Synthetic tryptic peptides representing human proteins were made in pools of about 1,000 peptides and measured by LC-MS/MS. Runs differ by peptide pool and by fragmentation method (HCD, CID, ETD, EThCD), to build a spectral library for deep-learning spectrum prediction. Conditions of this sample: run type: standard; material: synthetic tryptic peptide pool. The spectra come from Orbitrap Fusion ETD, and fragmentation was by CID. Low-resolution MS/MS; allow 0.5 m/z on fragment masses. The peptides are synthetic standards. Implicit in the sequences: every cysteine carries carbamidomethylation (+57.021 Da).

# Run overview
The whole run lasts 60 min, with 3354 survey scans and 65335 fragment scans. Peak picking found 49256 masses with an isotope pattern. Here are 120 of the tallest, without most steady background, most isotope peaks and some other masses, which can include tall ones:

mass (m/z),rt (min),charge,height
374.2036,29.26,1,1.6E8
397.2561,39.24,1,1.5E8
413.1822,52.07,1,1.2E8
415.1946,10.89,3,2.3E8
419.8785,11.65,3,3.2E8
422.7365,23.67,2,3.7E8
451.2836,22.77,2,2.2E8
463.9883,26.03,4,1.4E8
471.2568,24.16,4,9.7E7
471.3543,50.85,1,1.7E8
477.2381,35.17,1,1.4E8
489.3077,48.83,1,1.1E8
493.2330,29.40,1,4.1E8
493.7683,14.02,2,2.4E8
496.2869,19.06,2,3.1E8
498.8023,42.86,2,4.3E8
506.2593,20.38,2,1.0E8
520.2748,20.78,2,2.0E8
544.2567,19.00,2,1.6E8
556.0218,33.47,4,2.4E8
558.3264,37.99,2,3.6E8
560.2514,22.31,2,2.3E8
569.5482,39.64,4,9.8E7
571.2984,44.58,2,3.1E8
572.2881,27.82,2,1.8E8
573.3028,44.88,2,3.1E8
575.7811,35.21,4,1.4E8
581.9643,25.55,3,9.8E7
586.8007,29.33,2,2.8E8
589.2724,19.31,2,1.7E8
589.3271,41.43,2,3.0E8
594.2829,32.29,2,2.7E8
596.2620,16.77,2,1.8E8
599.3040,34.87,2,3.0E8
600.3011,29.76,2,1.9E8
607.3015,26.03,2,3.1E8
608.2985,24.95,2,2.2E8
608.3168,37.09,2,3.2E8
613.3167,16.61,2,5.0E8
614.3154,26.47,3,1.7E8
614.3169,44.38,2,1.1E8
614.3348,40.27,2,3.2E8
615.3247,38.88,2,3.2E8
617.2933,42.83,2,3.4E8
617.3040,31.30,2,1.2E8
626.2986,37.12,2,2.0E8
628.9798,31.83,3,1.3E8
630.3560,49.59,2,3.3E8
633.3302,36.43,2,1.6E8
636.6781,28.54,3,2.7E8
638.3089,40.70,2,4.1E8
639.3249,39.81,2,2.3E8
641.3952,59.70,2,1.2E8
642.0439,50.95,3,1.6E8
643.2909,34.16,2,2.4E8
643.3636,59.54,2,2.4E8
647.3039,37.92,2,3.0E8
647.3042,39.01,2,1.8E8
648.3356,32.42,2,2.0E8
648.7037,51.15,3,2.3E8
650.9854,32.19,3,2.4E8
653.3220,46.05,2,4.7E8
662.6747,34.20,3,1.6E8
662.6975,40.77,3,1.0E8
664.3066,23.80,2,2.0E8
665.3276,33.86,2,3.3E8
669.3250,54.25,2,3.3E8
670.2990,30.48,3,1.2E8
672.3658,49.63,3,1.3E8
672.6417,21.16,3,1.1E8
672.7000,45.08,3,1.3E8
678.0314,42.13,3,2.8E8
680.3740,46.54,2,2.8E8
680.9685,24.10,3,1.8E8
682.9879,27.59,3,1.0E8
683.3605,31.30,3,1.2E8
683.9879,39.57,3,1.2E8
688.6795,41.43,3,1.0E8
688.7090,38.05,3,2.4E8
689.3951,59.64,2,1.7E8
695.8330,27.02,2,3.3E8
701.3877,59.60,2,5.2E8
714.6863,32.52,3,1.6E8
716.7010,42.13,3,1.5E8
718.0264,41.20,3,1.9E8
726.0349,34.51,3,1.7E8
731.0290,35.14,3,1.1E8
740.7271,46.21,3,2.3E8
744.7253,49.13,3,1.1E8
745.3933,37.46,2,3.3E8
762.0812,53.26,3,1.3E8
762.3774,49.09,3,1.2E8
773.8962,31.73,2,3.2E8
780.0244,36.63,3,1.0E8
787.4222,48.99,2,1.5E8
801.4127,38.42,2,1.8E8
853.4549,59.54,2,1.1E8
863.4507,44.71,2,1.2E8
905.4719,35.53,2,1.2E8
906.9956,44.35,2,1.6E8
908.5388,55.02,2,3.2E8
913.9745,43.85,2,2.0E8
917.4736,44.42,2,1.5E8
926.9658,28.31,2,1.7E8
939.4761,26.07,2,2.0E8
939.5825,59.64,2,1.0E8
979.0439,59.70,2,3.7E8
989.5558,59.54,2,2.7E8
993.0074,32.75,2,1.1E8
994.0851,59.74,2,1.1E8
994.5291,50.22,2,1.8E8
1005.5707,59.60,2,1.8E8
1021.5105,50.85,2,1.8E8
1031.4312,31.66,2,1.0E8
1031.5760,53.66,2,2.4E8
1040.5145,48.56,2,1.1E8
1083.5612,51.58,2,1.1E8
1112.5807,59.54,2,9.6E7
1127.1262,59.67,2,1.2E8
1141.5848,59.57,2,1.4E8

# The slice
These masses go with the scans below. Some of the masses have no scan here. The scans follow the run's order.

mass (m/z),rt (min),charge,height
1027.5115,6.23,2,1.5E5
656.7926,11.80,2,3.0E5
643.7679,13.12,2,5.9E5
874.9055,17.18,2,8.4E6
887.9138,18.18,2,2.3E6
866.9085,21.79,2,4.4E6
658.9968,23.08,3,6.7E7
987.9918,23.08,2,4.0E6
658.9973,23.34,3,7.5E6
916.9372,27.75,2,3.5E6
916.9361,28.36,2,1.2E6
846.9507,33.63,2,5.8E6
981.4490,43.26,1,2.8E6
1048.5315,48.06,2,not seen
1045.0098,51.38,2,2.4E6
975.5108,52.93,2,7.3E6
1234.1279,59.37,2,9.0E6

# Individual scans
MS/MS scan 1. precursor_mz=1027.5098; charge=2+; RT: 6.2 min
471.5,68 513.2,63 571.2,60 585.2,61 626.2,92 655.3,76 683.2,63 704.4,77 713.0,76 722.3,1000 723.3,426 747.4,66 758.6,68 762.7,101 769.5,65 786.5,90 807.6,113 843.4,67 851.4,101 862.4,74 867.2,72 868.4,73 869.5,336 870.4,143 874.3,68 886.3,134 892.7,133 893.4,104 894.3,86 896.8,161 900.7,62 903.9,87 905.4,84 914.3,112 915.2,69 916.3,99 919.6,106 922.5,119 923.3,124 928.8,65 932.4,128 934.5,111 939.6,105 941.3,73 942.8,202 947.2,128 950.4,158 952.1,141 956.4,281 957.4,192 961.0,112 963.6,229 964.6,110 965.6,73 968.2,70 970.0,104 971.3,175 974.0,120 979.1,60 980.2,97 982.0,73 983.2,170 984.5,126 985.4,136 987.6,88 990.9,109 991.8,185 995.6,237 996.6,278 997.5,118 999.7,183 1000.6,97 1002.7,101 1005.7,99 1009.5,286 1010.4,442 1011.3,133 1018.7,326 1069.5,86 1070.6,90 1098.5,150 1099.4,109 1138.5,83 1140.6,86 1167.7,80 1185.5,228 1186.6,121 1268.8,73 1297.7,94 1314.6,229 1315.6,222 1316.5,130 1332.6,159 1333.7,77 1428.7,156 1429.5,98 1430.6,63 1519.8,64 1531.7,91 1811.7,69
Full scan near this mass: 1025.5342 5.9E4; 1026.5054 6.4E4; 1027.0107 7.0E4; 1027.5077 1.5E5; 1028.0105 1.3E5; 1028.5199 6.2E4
Candidate: AVLNDIDEDLSFPSYISR
Confidence in the match: near certain, 99%
Ion assignments: 722.3 -> y6, 869.5 -> y7 +F, 956.4 -> y8 +S, 1069.5 -> y9 +L, 1428.7 -> y12 +DED, 513.2 -> b5, 626.2 -> b6 +I, 870.4 -> b8 +DE, 985.4 -> b9 +D, 1098.5 -> b10 +L, 1185.5 -> b11 +S, 1332.6 -> b12 +F, 704.4 -> y6-H2O, 851.4 -> y7-H2O, 1314.6 -> b12-H2O, 1070.6 -> a10, 1018.7 -> p-H2O(2+), 723.3 -> y6+i, 957.4 -> y8+i, 1099.4 -> b10+i, 1186.6 -> b11+i, 1333.7 -> b12+i

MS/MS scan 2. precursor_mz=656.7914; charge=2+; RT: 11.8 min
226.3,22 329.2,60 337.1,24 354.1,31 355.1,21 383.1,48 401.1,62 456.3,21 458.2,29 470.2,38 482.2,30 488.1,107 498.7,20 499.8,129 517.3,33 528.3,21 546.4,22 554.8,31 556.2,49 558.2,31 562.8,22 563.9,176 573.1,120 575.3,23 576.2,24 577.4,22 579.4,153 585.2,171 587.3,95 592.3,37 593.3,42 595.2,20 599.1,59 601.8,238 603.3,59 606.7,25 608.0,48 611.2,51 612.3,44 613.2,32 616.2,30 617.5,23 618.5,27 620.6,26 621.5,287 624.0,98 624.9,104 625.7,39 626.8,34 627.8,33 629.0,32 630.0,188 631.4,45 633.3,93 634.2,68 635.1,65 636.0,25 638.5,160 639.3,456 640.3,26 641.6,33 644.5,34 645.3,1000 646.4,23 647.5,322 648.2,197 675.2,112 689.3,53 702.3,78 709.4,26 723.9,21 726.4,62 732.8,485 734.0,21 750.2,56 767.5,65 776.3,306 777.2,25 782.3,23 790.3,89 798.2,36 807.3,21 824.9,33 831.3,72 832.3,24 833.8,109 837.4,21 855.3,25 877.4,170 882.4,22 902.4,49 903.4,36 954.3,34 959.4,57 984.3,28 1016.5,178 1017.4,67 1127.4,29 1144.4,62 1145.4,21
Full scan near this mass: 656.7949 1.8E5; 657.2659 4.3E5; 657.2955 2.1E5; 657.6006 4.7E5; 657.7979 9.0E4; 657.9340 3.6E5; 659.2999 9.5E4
Candidate: APQGGAEDEEGPR
Confidence in the match: near certain, 99%
Ion assignments: 329.2 -> y3 +GPR, 458.2 -> y4 +E, 587.3 -> y5 +E, 702.3 -> y6 +D, 831.3 -> y7 +E, 902.4 -> y8 +A, 959.4 -> y9 +G, 1016.5 -> y10 +G, 1144.4 -> y11 +Q, 573.1 -> y11(2+), 621.5 -> y12(2+) +P, 354.1 -> b4, 482.2 -> b6 +GA, 611.2 -> b7 +E, 726.4 -> b8 +D, 855.3 -> b9 +E, 984.3 -> b10 +E, 499.8 -> y10-H2O(2+), 1127.4 -> y11-NH3, 563.9 -> y11-H2O(2+), 337.1 -> b4-NH3, 593.3 -> b7-H2O, 837.4 -> b9-H2O, 383.1 -> a5, 647.5 -> p-H2O(2+), 832.3 -> y7+i, 1017.4 -> y10+i, 1145.4 -> y11+i

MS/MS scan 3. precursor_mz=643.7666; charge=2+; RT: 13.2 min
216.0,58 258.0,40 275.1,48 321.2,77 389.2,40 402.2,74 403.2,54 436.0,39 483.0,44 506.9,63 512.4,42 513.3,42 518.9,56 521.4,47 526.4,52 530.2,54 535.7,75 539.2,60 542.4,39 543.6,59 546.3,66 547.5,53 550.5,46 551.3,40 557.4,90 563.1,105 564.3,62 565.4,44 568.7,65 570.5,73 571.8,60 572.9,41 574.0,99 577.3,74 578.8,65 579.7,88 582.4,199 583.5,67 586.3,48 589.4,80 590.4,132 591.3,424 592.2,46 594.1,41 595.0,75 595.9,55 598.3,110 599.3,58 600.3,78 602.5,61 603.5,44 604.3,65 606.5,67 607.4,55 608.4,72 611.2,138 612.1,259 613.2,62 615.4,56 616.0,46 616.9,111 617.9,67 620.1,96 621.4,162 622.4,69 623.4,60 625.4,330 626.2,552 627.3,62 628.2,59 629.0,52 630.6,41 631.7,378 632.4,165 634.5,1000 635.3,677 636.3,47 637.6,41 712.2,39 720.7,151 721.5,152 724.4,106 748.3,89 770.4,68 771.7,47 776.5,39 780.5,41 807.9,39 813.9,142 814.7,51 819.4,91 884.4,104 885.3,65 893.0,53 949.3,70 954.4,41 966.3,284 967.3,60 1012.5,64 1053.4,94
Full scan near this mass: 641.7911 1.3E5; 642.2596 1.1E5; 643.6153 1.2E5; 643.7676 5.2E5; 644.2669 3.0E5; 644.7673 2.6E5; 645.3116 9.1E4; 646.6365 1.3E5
Candidate: CNQCGKAFSQS
Confidence in the match: near certain, 99%
Ion assignments: 321.2 -> y3 +SQS, 539.2 -> y5 +AF, 724.4 -> y7 +GK, 884.4 -> y8 +C, 1012.5 -> y9 +Q, 275.1 -> b2 +CN, 403.2 -> b3 +Q, 563.1 -> b4 +C, 620.1 -> b5 +G, 748.3 -> b6 +K, 819.4 -> b7 +A, 966.3 -> b8 +F, 1053.4 -> b9 +S, 591.3 -> b10(2+) +Q, 216.0 -> y2-H2O, 258.0 -> b2-NH3, 949.3 -> b8-NH3, 634.5 -> p-H2O(2+), 885.3 -> y8+i, 967.3 -> b8+i

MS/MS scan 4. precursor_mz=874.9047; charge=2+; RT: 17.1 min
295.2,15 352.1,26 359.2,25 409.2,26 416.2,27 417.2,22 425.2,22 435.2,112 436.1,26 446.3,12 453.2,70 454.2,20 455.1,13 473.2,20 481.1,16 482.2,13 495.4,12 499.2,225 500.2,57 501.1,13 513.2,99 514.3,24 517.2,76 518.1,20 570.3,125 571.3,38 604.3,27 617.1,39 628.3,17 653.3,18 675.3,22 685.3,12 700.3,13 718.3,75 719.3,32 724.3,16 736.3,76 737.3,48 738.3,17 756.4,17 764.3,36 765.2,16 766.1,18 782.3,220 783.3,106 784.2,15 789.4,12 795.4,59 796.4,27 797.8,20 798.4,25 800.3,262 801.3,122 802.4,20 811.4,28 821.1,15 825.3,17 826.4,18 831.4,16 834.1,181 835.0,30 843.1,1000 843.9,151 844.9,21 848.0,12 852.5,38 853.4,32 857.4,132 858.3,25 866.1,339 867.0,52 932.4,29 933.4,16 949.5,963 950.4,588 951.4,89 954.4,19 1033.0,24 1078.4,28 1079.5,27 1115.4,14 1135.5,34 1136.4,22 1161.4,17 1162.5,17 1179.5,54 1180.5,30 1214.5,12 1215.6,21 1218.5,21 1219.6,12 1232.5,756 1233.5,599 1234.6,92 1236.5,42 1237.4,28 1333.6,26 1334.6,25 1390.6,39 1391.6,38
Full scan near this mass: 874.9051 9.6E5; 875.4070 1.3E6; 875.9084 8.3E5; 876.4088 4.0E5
Candidate: PGGM[+15.9949]GTPGEPGPQGPPGSR
Confidence in the match: near certain, 99%
Ion assignments: 416.2 -> y4, 513.2 -> y5 +P, 570.3 -> y6 +G, 795.4 -> y8 +PQ, 852.5 -> y9 +G, 949.5 -> y10 +P, 1078.4 -> y11 +E, 1135.5 -> y12 +G, 1232.5 -> y13 +P, 1390.6 -> y15 +GT, 359.2 -> b4, 517.2 -> b6 +GT, 800.3 -> b9 +PGE, 954.4 -> b11 +PG, 1179.5 -> b13 +PQ, 1236.5 -> b14 +G, 932.4 -> y10-NH3, 1215.6 -> y13-NH3, 499.2 -> b6-H2O, 782.3 -> b9-H2O, 1218.5 -> b14-H2O, 866.1 -> p-H2O(2+), 514.3 -> y5+i, 518.1 -> b6+i, 571.3 -> y6+i, 783.3 -> b9-H2O+i, 796.4 -> y8+i, 801.3 -> b9+i, 933.4 -> y10-NH3+i, 950.4 -> y10+i, 1136.4 -> y12+i, 1180.5 -> b13+i, 1233.5 -> y13+i, 1237.4 -> b14+i, 1391.6 -> y15+i

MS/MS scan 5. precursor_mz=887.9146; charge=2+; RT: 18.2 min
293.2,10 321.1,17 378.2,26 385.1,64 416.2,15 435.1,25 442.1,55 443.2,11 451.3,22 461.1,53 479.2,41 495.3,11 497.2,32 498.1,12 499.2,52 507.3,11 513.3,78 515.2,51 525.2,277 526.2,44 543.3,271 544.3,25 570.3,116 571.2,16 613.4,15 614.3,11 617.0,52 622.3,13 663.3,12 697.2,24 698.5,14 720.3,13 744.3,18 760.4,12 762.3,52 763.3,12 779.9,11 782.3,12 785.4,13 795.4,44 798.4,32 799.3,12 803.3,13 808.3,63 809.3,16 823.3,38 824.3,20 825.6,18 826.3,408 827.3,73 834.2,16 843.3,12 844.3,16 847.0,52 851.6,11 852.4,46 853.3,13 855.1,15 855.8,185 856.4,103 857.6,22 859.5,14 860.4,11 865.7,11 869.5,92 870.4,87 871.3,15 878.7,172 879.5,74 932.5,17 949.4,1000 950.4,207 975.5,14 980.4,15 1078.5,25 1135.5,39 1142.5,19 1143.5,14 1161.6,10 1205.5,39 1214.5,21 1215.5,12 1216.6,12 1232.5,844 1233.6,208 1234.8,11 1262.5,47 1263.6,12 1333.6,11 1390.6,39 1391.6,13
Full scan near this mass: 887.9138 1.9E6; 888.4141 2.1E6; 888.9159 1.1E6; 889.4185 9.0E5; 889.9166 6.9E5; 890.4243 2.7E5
Compared with scan 4, this peptide measures about 26.02 Da heavier. Shared peaks include scan 4's y6, y8, y9, y10, y11, y12, y13 and y15. Shifted by that mass: that scan's b4 to 385.1, b6 to 543.3, b9 to 826.3, b13 to 1205.5, b14 to 1262.5.
Candidate: [+42.0106]-PGGMGTPGEPGPQGPPGSR
Confidence in the match: near certain, 99%
Ion assignments: 513.3 -> y5, 570.3 -> y6 +G, 795.4 -> y8 +PQ, 852.4 -> y9 +G, 949.4 -> y10 +P, 1078.5 -> y11 +E, 1135.5 -> y12 +G, 1232.5 -> y13 +P, 617.0 -> y13(2+), 1390.6 -> y15 +GT, 385.1 -> b4, 442.1 -> b5 +G, 543.3 -> b6 +T, 697.2 -> b8 +PG, 826.3 -> b9 +E, 1205.5 -> b13, 1262.5 -> b14 +G, 1214.5 -> y13-H2O, 525.2 -> b6-H2O, 808.3 -> b9-H2O, 515.2 -> a6, 798.4 -> a9, 878.7 -> p-H2O(2+), 443.2 -> b5+i, 544.3 -> b6+i, 571.2 -> y6+i, 809.3 -> b9-H2O+i, 827.3 -> b9+i, 853.3 -> y9+i, 950.4 -> y10+i, 1233.6 -> y13+i, 1263.6 -> b14+i, 1391.6 -> y15+i

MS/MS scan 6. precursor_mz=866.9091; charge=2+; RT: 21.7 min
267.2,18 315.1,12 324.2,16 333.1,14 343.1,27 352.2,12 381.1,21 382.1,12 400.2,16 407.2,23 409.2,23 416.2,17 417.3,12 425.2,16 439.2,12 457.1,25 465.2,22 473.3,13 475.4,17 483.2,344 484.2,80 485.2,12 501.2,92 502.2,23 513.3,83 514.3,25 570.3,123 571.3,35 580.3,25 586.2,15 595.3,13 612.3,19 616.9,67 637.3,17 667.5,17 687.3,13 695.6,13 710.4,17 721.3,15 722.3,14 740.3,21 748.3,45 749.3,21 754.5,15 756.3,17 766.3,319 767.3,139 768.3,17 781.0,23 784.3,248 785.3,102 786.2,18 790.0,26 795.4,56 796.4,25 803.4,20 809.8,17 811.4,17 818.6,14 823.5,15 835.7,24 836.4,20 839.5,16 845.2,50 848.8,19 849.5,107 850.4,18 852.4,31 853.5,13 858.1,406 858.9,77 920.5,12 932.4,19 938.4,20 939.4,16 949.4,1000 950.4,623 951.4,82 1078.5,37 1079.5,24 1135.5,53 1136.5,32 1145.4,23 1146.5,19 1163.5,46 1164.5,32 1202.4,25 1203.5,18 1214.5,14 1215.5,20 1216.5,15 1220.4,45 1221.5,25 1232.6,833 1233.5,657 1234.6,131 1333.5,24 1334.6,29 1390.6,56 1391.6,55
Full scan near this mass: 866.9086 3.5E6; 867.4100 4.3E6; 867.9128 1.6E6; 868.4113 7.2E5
Against scan 4, this peptide measures about 15.99 Da lighter. Recurring here: scan 4's y5, y6, y8, y9, y10, y11, y13 and y15. Moved by the same mass: scan 4's b4 to 343.1, b6 to 501.2, b9 to 784.3, b13 to 1163.5, b14 to 1220.4.
Candidate: PGGMGTPGEPGPQGPPGSR
Confidence in the match: near certain, 99%
Ion assignments: 513.3 -> y5, 570.3 -> y6 +G, 795.4 -> y8 +PQ, 852.4 -> y9 +G, 949.4 -> y10 +P, 1078.5 -> y11 +E, 1232.6 -> y13 +PG, 616.9 -> y13(2+), 1390.6 -> y15 +GT, 790.0 -> y17(2+) +GM, 343.1 -> b4, 501.2 -> b6 +GT, 784.3 -> b9 +PGE, 1163.5 -> b13, 1220.4 -> b14 +G, 483.2 -> b6-H2O, 580.3 -> b7-H2O, 766.3 -> b9-H2O, 1145.4 -> b13-H2O, 1202.4 -> b14-H2O, 858.1 -> p-H2O(2+), 502.2 -> b6+i, 514.3 -> y5+i, 571.3 -> y6+i, 767.3 -> b9-H2O+i, 785.3 -> b9+i, 796.4 -> y8+i, 853.5 -> y9+i, 950.4 -> y10+i, 1079.5 -> y11+i, 1164.5 -> b13+i, 1221.5 -> b14+i, 1233.5 -> y13+i, 1391.6 -> y15+i

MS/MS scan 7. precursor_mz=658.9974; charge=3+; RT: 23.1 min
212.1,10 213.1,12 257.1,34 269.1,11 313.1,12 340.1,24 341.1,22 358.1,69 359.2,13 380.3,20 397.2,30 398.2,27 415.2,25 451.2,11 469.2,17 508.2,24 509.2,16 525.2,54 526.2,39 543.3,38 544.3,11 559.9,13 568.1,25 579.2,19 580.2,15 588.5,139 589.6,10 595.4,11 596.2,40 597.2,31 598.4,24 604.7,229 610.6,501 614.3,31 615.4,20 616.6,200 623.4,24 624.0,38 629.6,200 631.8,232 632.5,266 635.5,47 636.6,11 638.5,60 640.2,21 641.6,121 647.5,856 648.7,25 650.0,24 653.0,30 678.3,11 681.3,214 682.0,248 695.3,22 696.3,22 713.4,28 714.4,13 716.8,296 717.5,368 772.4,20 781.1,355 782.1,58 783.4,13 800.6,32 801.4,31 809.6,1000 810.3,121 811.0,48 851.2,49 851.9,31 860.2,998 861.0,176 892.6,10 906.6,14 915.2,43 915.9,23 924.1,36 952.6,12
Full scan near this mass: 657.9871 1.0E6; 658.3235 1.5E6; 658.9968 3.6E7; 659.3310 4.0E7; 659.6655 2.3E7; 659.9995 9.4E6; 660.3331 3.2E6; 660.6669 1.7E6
Candidate: AGQTGQAVSGAQVSSWRER
Confidence in the match: near certain, 99%
Ion assignments: 588.5 -> y10(2+), 631.8 -> y11(2+) +S, 681.3 -> y12(2+) +V, 716.8 -> y13(2+) +A, 781.1 -> y14(2+) +Q, 809.6 -> y15(2+) +G, 860.2 -> y16(2+) +T, 924.1 -> y17(2+) +Q, 616.6 -> y17(3+), 257.1 -> b3 +AGQ, 358.1 -> b4 +T, 415.2 -> b5 +G, 543.3 -> b6 +Q, 614.3 -> b7 +A, 713.4 -> b8 +V, 340.1 -> b4-H2O, 397.2 -> b5-H2O, 359.2 -> b4+i, 544.3 -> b6+i, 714.4 -> b8+i

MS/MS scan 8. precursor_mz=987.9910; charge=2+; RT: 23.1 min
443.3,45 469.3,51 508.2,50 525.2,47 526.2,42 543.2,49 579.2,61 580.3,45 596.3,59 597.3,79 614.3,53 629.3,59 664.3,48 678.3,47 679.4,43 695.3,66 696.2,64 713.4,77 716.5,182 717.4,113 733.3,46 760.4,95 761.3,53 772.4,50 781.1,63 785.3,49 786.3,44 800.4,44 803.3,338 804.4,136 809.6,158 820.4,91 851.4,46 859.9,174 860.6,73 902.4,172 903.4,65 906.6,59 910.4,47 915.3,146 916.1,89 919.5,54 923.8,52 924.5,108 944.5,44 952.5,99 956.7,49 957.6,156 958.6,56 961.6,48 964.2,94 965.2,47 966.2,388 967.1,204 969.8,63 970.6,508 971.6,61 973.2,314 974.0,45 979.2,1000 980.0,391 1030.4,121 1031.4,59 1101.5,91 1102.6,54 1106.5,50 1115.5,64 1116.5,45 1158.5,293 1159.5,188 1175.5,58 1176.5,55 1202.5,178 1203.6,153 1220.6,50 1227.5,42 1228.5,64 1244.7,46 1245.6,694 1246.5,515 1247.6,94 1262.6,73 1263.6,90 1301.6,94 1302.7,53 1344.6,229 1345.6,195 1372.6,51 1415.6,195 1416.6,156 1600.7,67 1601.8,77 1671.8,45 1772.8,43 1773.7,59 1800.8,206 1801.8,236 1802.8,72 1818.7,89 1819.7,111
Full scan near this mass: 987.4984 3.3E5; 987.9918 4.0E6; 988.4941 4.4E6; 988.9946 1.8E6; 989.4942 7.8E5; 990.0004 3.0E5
The same neutral mass as scan 7, at another charge and at about the same time. The peaks in common include that scan's b6, b7, b8, y14(2+), y15(2+) and y16(2+).
Candidate: AGQTGQAVSGAQVSSWRER
Confidence in the match: near certain, 99%
Ion assignments: 733.3 -> y5, 820.4 -> y6 +S, 919.5 -> y7 +V, 1175.5 -> y10 +GAQ, 1262.6 -> y11 +S, 781.1 -> y14(2+) +QAV, 809.6 -> y15(2+) +G, 859.9 -> y16(2+) +T, 952.5 -> y18(2+) +GQ, 543.2 -> b6, 614.3 -> b7 +A, 713.4 -> b8 +V, 800.4 -> b9 +S, 1671.8 -> b17, 1800.8 -> b18 +E, 443.3 -> y3-NH3, 629.3 -> y4-NH3, 803.3 -> y6-NH3, 902.4 -> y7-NH3, 1030.4 -> y8-NH3, 1101.5 -> y9-NH3, 1158.5 -> y10-NH3, 1244.7 -> y11-H2O, 1245.6 -> y11-NH3, 1344.6 -> y12-NH3, 1415.6 -> y13-NH3, 1600.7 -> y15-NH3, 525.2 -> b6-H2O, 596.3 -> b7-H2O, 597.3 -> b7-NH3, 695.3 -> b8-H2O, 910.4 -> b11-H2O, 1301.6 -> a15, 1772.8 -> a18, 979.2 -> p-H2O(2+), 804.4 -> y6-NH3+i, 903.4 -> y7-NH3+i, 1031.4 -> y8-NH3+i, 1102.6 -> y9-NH3+i, 1159.5 -> y10-NH3+i, 1246.5 -> y11-NH3+i, 1345.6 -> y12-NH3+i, 1416.6 -> y13-NH3+i, 1601.8 -> y15-NH3+i, 1801.8 -> b18+i

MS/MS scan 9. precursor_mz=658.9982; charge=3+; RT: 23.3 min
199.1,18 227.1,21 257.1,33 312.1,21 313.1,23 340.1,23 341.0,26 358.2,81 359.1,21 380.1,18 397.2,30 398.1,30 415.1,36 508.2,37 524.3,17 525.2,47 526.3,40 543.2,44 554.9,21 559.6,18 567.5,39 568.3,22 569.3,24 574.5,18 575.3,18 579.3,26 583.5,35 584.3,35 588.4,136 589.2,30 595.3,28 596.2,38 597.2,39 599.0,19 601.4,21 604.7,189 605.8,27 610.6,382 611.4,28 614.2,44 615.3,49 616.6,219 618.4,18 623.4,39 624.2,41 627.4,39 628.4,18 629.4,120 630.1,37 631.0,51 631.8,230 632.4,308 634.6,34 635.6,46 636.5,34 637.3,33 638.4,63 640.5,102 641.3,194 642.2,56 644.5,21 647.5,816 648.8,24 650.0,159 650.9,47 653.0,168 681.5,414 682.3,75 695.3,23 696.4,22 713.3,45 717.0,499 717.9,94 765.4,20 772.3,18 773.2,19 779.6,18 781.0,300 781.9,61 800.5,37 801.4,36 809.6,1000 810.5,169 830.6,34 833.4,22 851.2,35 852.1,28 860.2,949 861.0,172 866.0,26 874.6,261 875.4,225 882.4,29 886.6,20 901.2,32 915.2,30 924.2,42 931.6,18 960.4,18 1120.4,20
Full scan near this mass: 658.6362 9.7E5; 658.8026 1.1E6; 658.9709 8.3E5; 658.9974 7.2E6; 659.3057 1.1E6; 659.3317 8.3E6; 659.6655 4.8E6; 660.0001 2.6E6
Same precursor as scan 7 and at about the same time. Shared peaks include that scan's y10(2+), y11(2+), y12(2+), y13(2+), y14(2+), y15(2+), y16(2+) and y17(3+).
Candidate: AGQTGQAVSGAQVSSWRER
Confidence in the match: near certain, 99%
Ion assignments: 588.4 -> y10(2+), 631.8 -> y11(2+) +S, 681.5 -> y12(2+) +V, 717.0 -> y13(2+) +A, 781.0 -> y14(2+) +Q, 809.6 -> y15(2+) +G, 860.2 -> y16(2+) +T, 616.6 -> y17(3+) +Q, 257.1 -> b3 +AGQ, 358.2 -> b4 +T, 415.1 -> b5 +G, 543.2 -> b6 +Q, 614.2 -> b7 +A, 713.3 -> b8 +V, 397.2 -> b5-H2O, 525.2 -> b6-H2O, 695.3 -> b8-H2O, 629.4 -> y4-NH3 or y18-H2O(3+), 653.0 -> p-H2O(3+), 359.1 -> b4+i

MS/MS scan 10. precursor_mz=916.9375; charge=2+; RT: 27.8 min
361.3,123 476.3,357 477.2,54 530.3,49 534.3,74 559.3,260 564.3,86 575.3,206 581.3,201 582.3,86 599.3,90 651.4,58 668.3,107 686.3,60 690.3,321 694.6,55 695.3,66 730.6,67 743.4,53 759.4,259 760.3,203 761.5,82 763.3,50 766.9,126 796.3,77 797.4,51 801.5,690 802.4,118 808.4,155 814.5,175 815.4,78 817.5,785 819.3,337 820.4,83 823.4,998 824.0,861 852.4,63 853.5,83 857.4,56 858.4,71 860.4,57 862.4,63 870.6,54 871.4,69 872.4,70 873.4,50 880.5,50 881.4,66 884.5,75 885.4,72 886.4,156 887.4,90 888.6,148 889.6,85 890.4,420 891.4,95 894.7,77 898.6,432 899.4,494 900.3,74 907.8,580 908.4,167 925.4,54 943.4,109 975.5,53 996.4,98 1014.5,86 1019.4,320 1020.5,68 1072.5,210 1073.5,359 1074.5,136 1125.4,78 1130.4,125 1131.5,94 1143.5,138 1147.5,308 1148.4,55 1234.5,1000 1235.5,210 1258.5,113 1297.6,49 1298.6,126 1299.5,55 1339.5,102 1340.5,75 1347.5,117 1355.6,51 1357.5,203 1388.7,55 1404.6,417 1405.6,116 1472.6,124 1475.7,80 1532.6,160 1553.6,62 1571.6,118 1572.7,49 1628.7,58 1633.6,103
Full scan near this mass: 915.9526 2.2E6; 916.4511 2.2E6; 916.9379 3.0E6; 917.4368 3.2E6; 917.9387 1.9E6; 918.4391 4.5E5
Candidate: AQTGAGLSQEAEDVDVSR
Confidence in the match: near certain, 99%
Ion assignments: 361.3 -> y3 +VSR, 476.3 -> y4 +D, 575.3 -> y5 +V, 690.3 -> y6 +D, 819.3 -> y7 +E, 890.4 -> y8 +A, 1019.4 -> y9 +E, 1147.5 -> y10 +Q, 1234.5 -> y11 +S, 1347.5 -> y12 +L, 1404.6 -> y13 +G, 1475.7 -> y14 +A, 1532.6 -> y15 +G, 766.9 -> y15(2+), 1633.6 -> y16 +T, 817.5 -> y16(2+), 881.4 -> y17(2+) +Q, 599.3 -> b7, 686.3 -> b8 +S, 814.5 -> b9 +Q, 943.4 -> b10 +E, 1014.5 -> b11 +A, 1143.5 -> b12 +E, 1258.5 -> b13 +D, 1357.5 -> b14 +V, 1472.6 -> b15 +D, 1571.6 -> b16 +V, 1130.4 -> y10-NH3, 581.3 -> b7-H2O, 668.3 -> b8-H2O, 796.3 -> b9-H2O, 925.4 -> b10-H2O, 996.4 -> b11-H2O, 1125.4 -> b12-H2O, 1339.5 -> b14-H2O, 1553.6 -> b16-H2O, 907.8 -> p-H2O(2+), 477.2 -> y4+i, 815.4 -> b9+i, 820.4 -> y7+i, 891.4 -> y8+i, 1020.5 -> y9+i, 1131.5 -> y10-NH3+i, 1148.4 -> y10+i, 1235.5 -> y11+i, 1405.6 -> y13+i, 1572.7 -> b16+i

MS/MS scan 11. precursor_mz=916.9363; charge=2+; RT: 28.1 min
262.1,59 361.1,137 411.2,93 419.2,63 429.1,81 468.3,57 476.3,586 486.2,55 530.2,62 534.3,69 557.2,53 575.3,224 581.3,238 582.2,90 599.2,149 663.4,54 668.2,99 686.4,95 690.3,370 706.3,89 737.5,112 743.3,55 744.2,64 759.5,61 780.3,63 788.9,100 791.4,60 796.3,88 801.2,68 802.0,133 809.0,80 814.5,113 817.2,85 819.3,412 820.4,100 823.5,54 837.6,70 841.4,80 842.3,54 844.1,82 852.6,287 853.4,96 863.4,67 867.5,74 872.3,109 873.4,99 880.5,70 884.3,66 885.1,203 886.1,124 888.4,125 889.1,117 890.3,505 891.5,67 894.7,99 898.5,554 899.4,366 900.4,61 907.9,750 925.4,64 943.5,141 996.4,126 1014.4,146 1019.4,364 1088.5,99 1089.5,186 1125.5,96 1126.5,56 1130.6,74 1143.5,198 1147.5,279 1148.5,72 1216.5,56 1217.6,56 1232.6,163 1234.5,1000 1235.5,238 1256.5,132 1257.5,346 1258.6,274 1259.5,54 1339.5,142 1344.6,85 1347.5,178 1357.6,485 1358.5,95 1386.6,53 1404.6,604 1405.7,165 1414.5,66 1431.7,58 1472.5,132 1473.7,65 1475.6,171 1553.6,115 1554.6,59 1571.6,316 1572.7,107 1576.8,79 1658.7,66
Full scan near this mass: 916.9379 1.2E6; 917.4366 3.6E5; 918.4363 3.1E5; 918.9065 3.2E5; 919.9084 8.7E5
The same precursor as scan 10 and at about the same time. Shared peaks include scan 10's y7, y8, y9, y10, y11, y12, y13 and y14.
Candidate: AQTGAGLSQEAEDVDVSR
Confidence in the match: near certain, 99%
Ion assignments: 262.1 -> y2 +SR, 361.1 -> y3 +V, 476.3 -> y4 +D, 575.3 -> y5 +V, 690.3 -> y6 +D, 819.3 -> y7 +E, 890.3 -> y8 +A, 1019.4 -> y9 +E, 1147.5 -> y10 +Q, 1234.5 -> y11 +S, 1347.5 -> y12 +L, 1404.6 -> y13 +G, 1475.6 -> y14 +A, 429.1 -> b5, 486.2 -> b6 +G, 599.2 -> b7 +L, 686.4 -> b8 +S, 814.5 -> b9 +Q, 943.5 -> b10 +E, 1014.4 -> b11 +A, 1143.5 -> b12 +E, 1357.6 -> b14 +DV, 1472.5 -> b15 +D, 1571.6 -> b16 +V, 1658.7 -> b17 +S, 557.2 -> y5-H2O, 1130.6 -> y10-NH3, 1216.5 -> y11-H2O, 1217.6 -> y11-NH3, 1386.6 -> y13-H2O, 411.2 -> b5-H2O, 468.3 -> b6-H2O, 581.3 -> b7-H2O, 668.2 -> b8-H2O, 796.3 -> b9-H2O, 925.4 -> b10-H2O, 996.4 -> b11-H2O, 1125.5 -> b12-H2O, 1339.5 -> b14-H2O, 1553.6 -> b16-H2O, 872.3 -> y8-H2O or y17-H2O(2+), 907.9 -> p-H2O(2+), 820.4 -> y7+i, 891.5 -> y8+i, 1148.5 -> y10+i, 1235.5 -> y11+i, 1358.5 -> b14+i, 1405.7 -> y13+i, 1473.7 -> b15+i, 1572.7 -> b16+i

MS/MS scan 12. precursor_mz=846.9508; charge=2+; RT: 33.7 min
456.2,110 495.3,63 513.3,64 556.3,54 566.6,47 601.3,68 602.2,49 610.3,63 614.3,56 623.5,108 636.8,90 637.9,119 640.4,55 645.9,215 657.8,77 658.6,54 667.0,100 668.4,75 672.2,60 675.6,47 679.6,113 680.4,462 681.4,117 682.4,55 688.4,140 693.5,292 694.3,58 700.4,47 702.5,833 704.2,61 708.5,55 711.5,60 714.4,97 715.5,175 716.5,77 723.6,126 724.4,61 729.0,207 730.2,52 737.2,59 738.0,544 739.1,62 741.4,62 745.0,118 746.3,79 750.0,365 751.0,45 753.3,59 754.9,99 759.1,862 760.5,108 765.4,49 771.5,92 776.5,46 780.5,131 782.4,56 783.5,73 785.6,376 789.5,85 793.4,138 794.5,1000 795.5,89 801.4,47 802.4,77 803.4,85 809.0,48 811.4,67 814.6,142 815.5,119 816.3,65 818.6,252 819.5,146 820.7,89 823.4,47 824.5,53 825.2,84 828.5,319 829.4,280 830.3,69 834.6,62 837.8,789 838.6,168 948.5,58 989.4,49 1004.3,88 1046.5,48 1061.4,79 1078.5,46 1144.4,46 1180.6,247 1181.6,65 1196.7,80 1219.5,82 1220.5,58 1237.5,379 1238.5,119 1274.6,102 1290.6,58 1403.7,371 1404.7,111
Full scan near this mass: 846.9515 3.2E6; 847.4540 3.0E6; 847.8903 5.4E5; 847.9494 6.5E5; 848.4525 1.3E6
Candidate: LASALGPSQEQHAILAS
Confidence in the match: near certain, 99%
Ion assignments: 1180.6 -> y11, 1237.5 -> y12 +G, 754.9 -> y15(2+) +SAL, 456.2 -> b5, 513.3 -> b6 +G, 610.3 -> b7 +P, 1219.5 -> b12, 1290.6 -> b13 +A, 645.9 -> b13(2+), 1403.7 -> b14 +I, 759.1 -> b15(2+) +L, 794.5 -> b16(2+) +A, 495.3 -> b6-H2O, 702.5 -> b14(2+) or y14-H2O(2+), 837.8 -> p-H2O(2+), 1181.6 -> y11+i, 1238.5 -> y12+i, 1404.7 -> b14+i

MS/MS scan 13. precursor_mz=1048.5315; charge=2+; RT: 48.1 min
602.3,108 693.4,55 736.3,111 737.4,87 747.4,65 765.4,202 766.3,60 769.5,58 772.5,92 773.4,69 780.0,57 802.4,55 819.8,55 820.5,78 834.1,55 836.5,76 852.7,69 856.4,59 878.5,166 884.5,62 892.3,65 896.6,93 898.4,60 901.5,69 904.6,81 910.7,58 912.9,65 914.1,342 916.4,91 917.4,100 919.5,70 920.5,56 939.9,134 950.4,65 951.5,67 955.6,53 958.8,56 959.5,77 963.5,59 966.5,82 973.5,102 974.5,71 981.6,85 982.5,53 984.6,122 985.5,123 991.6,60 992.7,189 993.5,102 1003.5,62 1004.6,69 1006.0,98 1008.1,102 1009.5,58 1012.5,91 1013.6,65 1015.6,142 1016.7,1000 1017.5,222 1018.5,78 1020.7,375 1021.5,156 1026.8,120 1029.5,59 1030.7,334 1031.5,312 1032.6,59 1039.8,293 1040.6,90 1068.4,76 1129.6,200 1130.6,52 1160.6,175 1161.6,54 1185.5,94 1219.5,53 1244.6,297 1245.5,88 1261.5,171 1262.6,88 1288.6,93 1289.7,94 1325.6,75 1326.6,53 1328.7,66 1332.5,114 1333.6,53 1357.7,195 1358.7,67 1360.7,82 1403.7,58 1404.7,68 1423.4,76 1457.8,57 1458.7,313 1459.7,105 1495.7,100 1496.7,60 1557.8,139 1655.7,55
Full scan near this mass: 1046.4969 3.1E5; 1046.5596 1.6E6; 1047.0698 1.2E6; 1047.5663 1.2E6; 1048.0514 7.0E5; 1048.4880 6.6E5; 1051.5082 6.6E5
Candidate: no peptide assigned

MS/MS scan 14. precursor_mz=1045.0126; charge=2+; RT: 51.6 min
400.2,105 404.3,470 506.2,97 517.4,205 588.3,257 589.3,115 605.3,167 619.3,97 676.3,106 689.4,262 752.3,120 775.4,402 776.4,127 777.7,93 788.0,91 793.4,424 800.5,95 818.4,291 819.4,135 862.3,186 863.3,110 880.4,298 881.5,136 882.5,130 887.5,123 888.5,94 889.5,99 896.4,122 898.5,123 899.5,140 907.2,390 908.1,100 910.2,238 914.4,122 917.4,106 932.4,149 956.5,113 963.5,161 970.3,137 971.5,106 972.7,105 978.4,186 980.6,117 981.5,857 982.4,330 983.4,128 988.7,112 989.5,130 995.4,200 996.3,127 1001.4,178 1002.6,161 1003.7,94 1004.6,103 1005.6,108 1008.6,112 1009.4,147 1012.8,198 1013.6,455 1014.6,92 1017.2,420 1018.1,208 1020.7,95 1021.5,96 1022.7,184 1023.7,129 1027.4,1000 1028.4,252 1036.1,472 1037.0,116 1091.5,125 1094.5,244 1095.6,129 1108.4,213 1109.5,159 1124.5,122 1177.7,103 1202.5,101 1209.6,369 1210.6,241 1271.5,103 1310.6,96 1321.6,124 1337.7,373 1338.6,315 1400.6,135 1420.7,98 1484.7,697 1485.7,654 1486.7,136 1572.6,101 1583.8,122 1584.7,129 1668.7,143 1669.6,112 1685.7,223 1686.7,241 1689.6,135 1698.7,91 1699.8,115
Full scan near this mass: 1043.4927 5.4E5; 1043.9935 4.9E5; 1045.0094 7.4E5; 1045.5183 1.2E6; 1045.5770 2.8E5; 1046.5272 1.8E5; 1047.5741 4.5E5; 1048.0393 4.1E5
Candidate: LYNDVM[+15.9949]QDIYETAISLGK
Confidence in the match: near certain, 99%
Ion assignments: 404.3 -> y4, 517.4 -> y5 +I, 588.3 -> y6 +A, 689.4 -> y7 +T, 818.4 -> y8 +E, 981.5 -> y9 +Y, 1094.5 -> y10 +I, 1209.6 -> y11 +D, 1337.7 -> y12 +Q, 1484.7 -> y13 +M[+15.9949], 1583.8 -> y14 +V, 1698.7 -> y15 +D, 907.2 -> y16(2+) +N, 506.2 -> b4, 605.3 -> b5 +V, 752.3 -> b6 +M[+15.9949], 880.4 -> b7 +Q, 995.4 -> b8 +D, 1108.4 -> b9 +I, 1271.5 -> b10 +Y, 1400.6 -> b11 +E, 1572.6 -> b13 +TA, 1685.7 -> b14 +I, 963.5 -> y9-H2O, 862.3 -> b7-H2O, 978.4 -> b8-NH3, 1091.5 -> b9-NH3, 1668.7 -> b14-NH3, 1036.1 -> p-H2O(2+), 589.3 -> y6+i, 819.4 -> y8+i, 881.5 -> b7+i, 982.4 -> y9+i, 996.3 -> b8+i, 1095.6 -> y10+i, 1109.5 -> b9+i, 1210.6 -> y11+i, 1338.6 -> y12+i, 1485.7 -> y13+i, 1584.7 -> y14+i, 1669.6 -> b14-NH3+i, 1686.7 -> b14+i, 1699.8 -> y15+i

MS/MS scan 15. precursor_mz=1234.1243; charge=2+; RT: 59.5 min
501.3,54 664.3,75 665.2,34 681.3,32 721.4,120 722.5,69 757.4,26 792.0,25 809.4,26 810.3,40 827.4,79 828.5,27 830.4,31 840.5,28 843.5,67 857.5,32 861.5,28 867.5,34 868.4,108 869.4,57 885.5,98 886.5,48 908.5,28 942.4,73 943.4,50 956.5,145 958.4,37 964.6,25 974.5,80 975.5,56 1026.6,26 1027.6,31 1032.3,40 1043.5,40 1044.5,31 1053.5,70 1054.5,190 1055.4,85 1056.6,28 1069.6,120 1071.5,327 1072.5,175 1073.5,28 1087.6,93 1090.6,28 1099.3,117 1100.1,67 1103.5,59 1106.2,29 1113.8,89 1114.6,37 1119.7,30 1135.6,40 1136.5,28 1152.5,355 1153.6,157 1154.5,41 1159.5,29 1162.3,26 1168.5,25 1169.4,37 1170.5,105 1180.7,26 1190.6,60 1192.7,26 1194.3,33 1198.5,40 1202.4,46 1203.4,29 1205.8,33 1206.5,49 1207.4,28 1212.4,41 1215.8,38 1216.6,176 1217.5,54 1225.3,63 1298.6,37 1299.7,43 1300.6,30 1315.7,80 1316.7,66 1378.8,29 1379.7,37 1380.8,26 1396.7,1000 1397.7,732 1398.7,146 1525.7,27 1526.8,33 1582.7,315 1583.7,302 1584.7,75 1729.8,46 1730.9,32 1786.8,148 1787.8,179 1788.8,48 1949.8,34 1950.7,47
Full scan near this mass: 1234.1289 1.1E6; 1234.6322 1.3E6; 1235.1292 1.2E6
Candidate: QIYLYGFWPFPLDQNQNPVK
Confidence in the match: near certain, 99%
Ion assignments: 827.4 -> y7, 942.4 -> y8 +D, 1152.5 -> y10 +PL, 1299.7 -> y11 +F, 1396.7 -> y12 +P, 1582.7 -> y13 +W, 1729.8 -> y14 +F, 1786.8 -> y15 +G, 1113.8 -> y18(2+) +YLY, 1170.5 -> y19(2+) +I, 885.5 -> b7, 1071.5 -> b8 +W, 1168.5 -> b9 +P, 1315.7 -> b10 +F, 1525.7 -> b12 +PL, 809.4 -> y7-H2O, 810.3 -> y7-NH3, 1135.6 -> y10-NH3, 1378.8 -> y12-H2O, 1379.7 -> y12-NH3, 501.3 -> b4-NH3, 664.3 -> b5-NH3, 721.4 -> b6-NH3, 867.5 -> b7-H2O, 868.4 -> b7-NH3, 1053.5 -> b8-H2O, 1054.5 -> b8-NH3, 1298.6 -> b10-NH3, 857.5 -> a7, 1043.5 -> a8, 665.2 -> b5-NH3+i, 722.5 -> b6-NH3+i, 828.5 -> y7+i, 869.4 -> b7-NH3+i, 886.5 -> b7+i, 943.4 -> y8+i, 1072.5 -> b8+i, 1136.5 -> y10-NH3+i, 1153.6 -> y10+i, 1300.6 -> y11+i, 1316.7 -> b10+i, 1380.8 -> y12-NH3+i, 1397.7 -> y12+i, 1583.7 -> y13+i, 1730.9 -> y14+i, 1787.8 -> y15+i

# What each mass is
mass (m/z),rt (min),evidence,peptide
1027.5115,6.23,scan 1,AVLNDIDEDLSFPSYISR
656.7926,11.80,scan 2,APQGGAEDEEGPR
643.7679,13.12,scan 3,CNQCGKAFSQS
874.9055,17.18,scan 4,PGGM[+15.9949]GTPGEPGPQGPPGSR
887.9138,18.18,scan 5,[+42.0106]-PGGMGTPGEPGPQGPPGSR
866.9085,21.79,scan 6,PGGMGTPGEPGPQGPPGSR
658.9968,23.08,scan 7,AGQTGQAVSGAQVSSWRER
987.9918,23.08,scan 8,AGQTGQAVSGAQVSSWRER
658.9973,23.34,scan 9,AGQTGQAVSGAQVSSWRER
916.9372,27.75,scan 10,AQTGAGLSQEAEDVDVSR
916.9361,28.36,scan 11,AQTGAGLSQEAEDVDVSR
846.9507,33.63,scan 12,LASALGPSQEQHAILAS
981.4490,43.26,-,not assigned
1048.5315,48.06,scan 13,not assigned
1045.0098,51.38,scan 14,LYNDVM[+15.9949]QDIYETAISLGK
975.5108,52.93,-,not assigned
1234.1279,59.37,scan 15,QIYLYGFWPFPLDQNQNPVK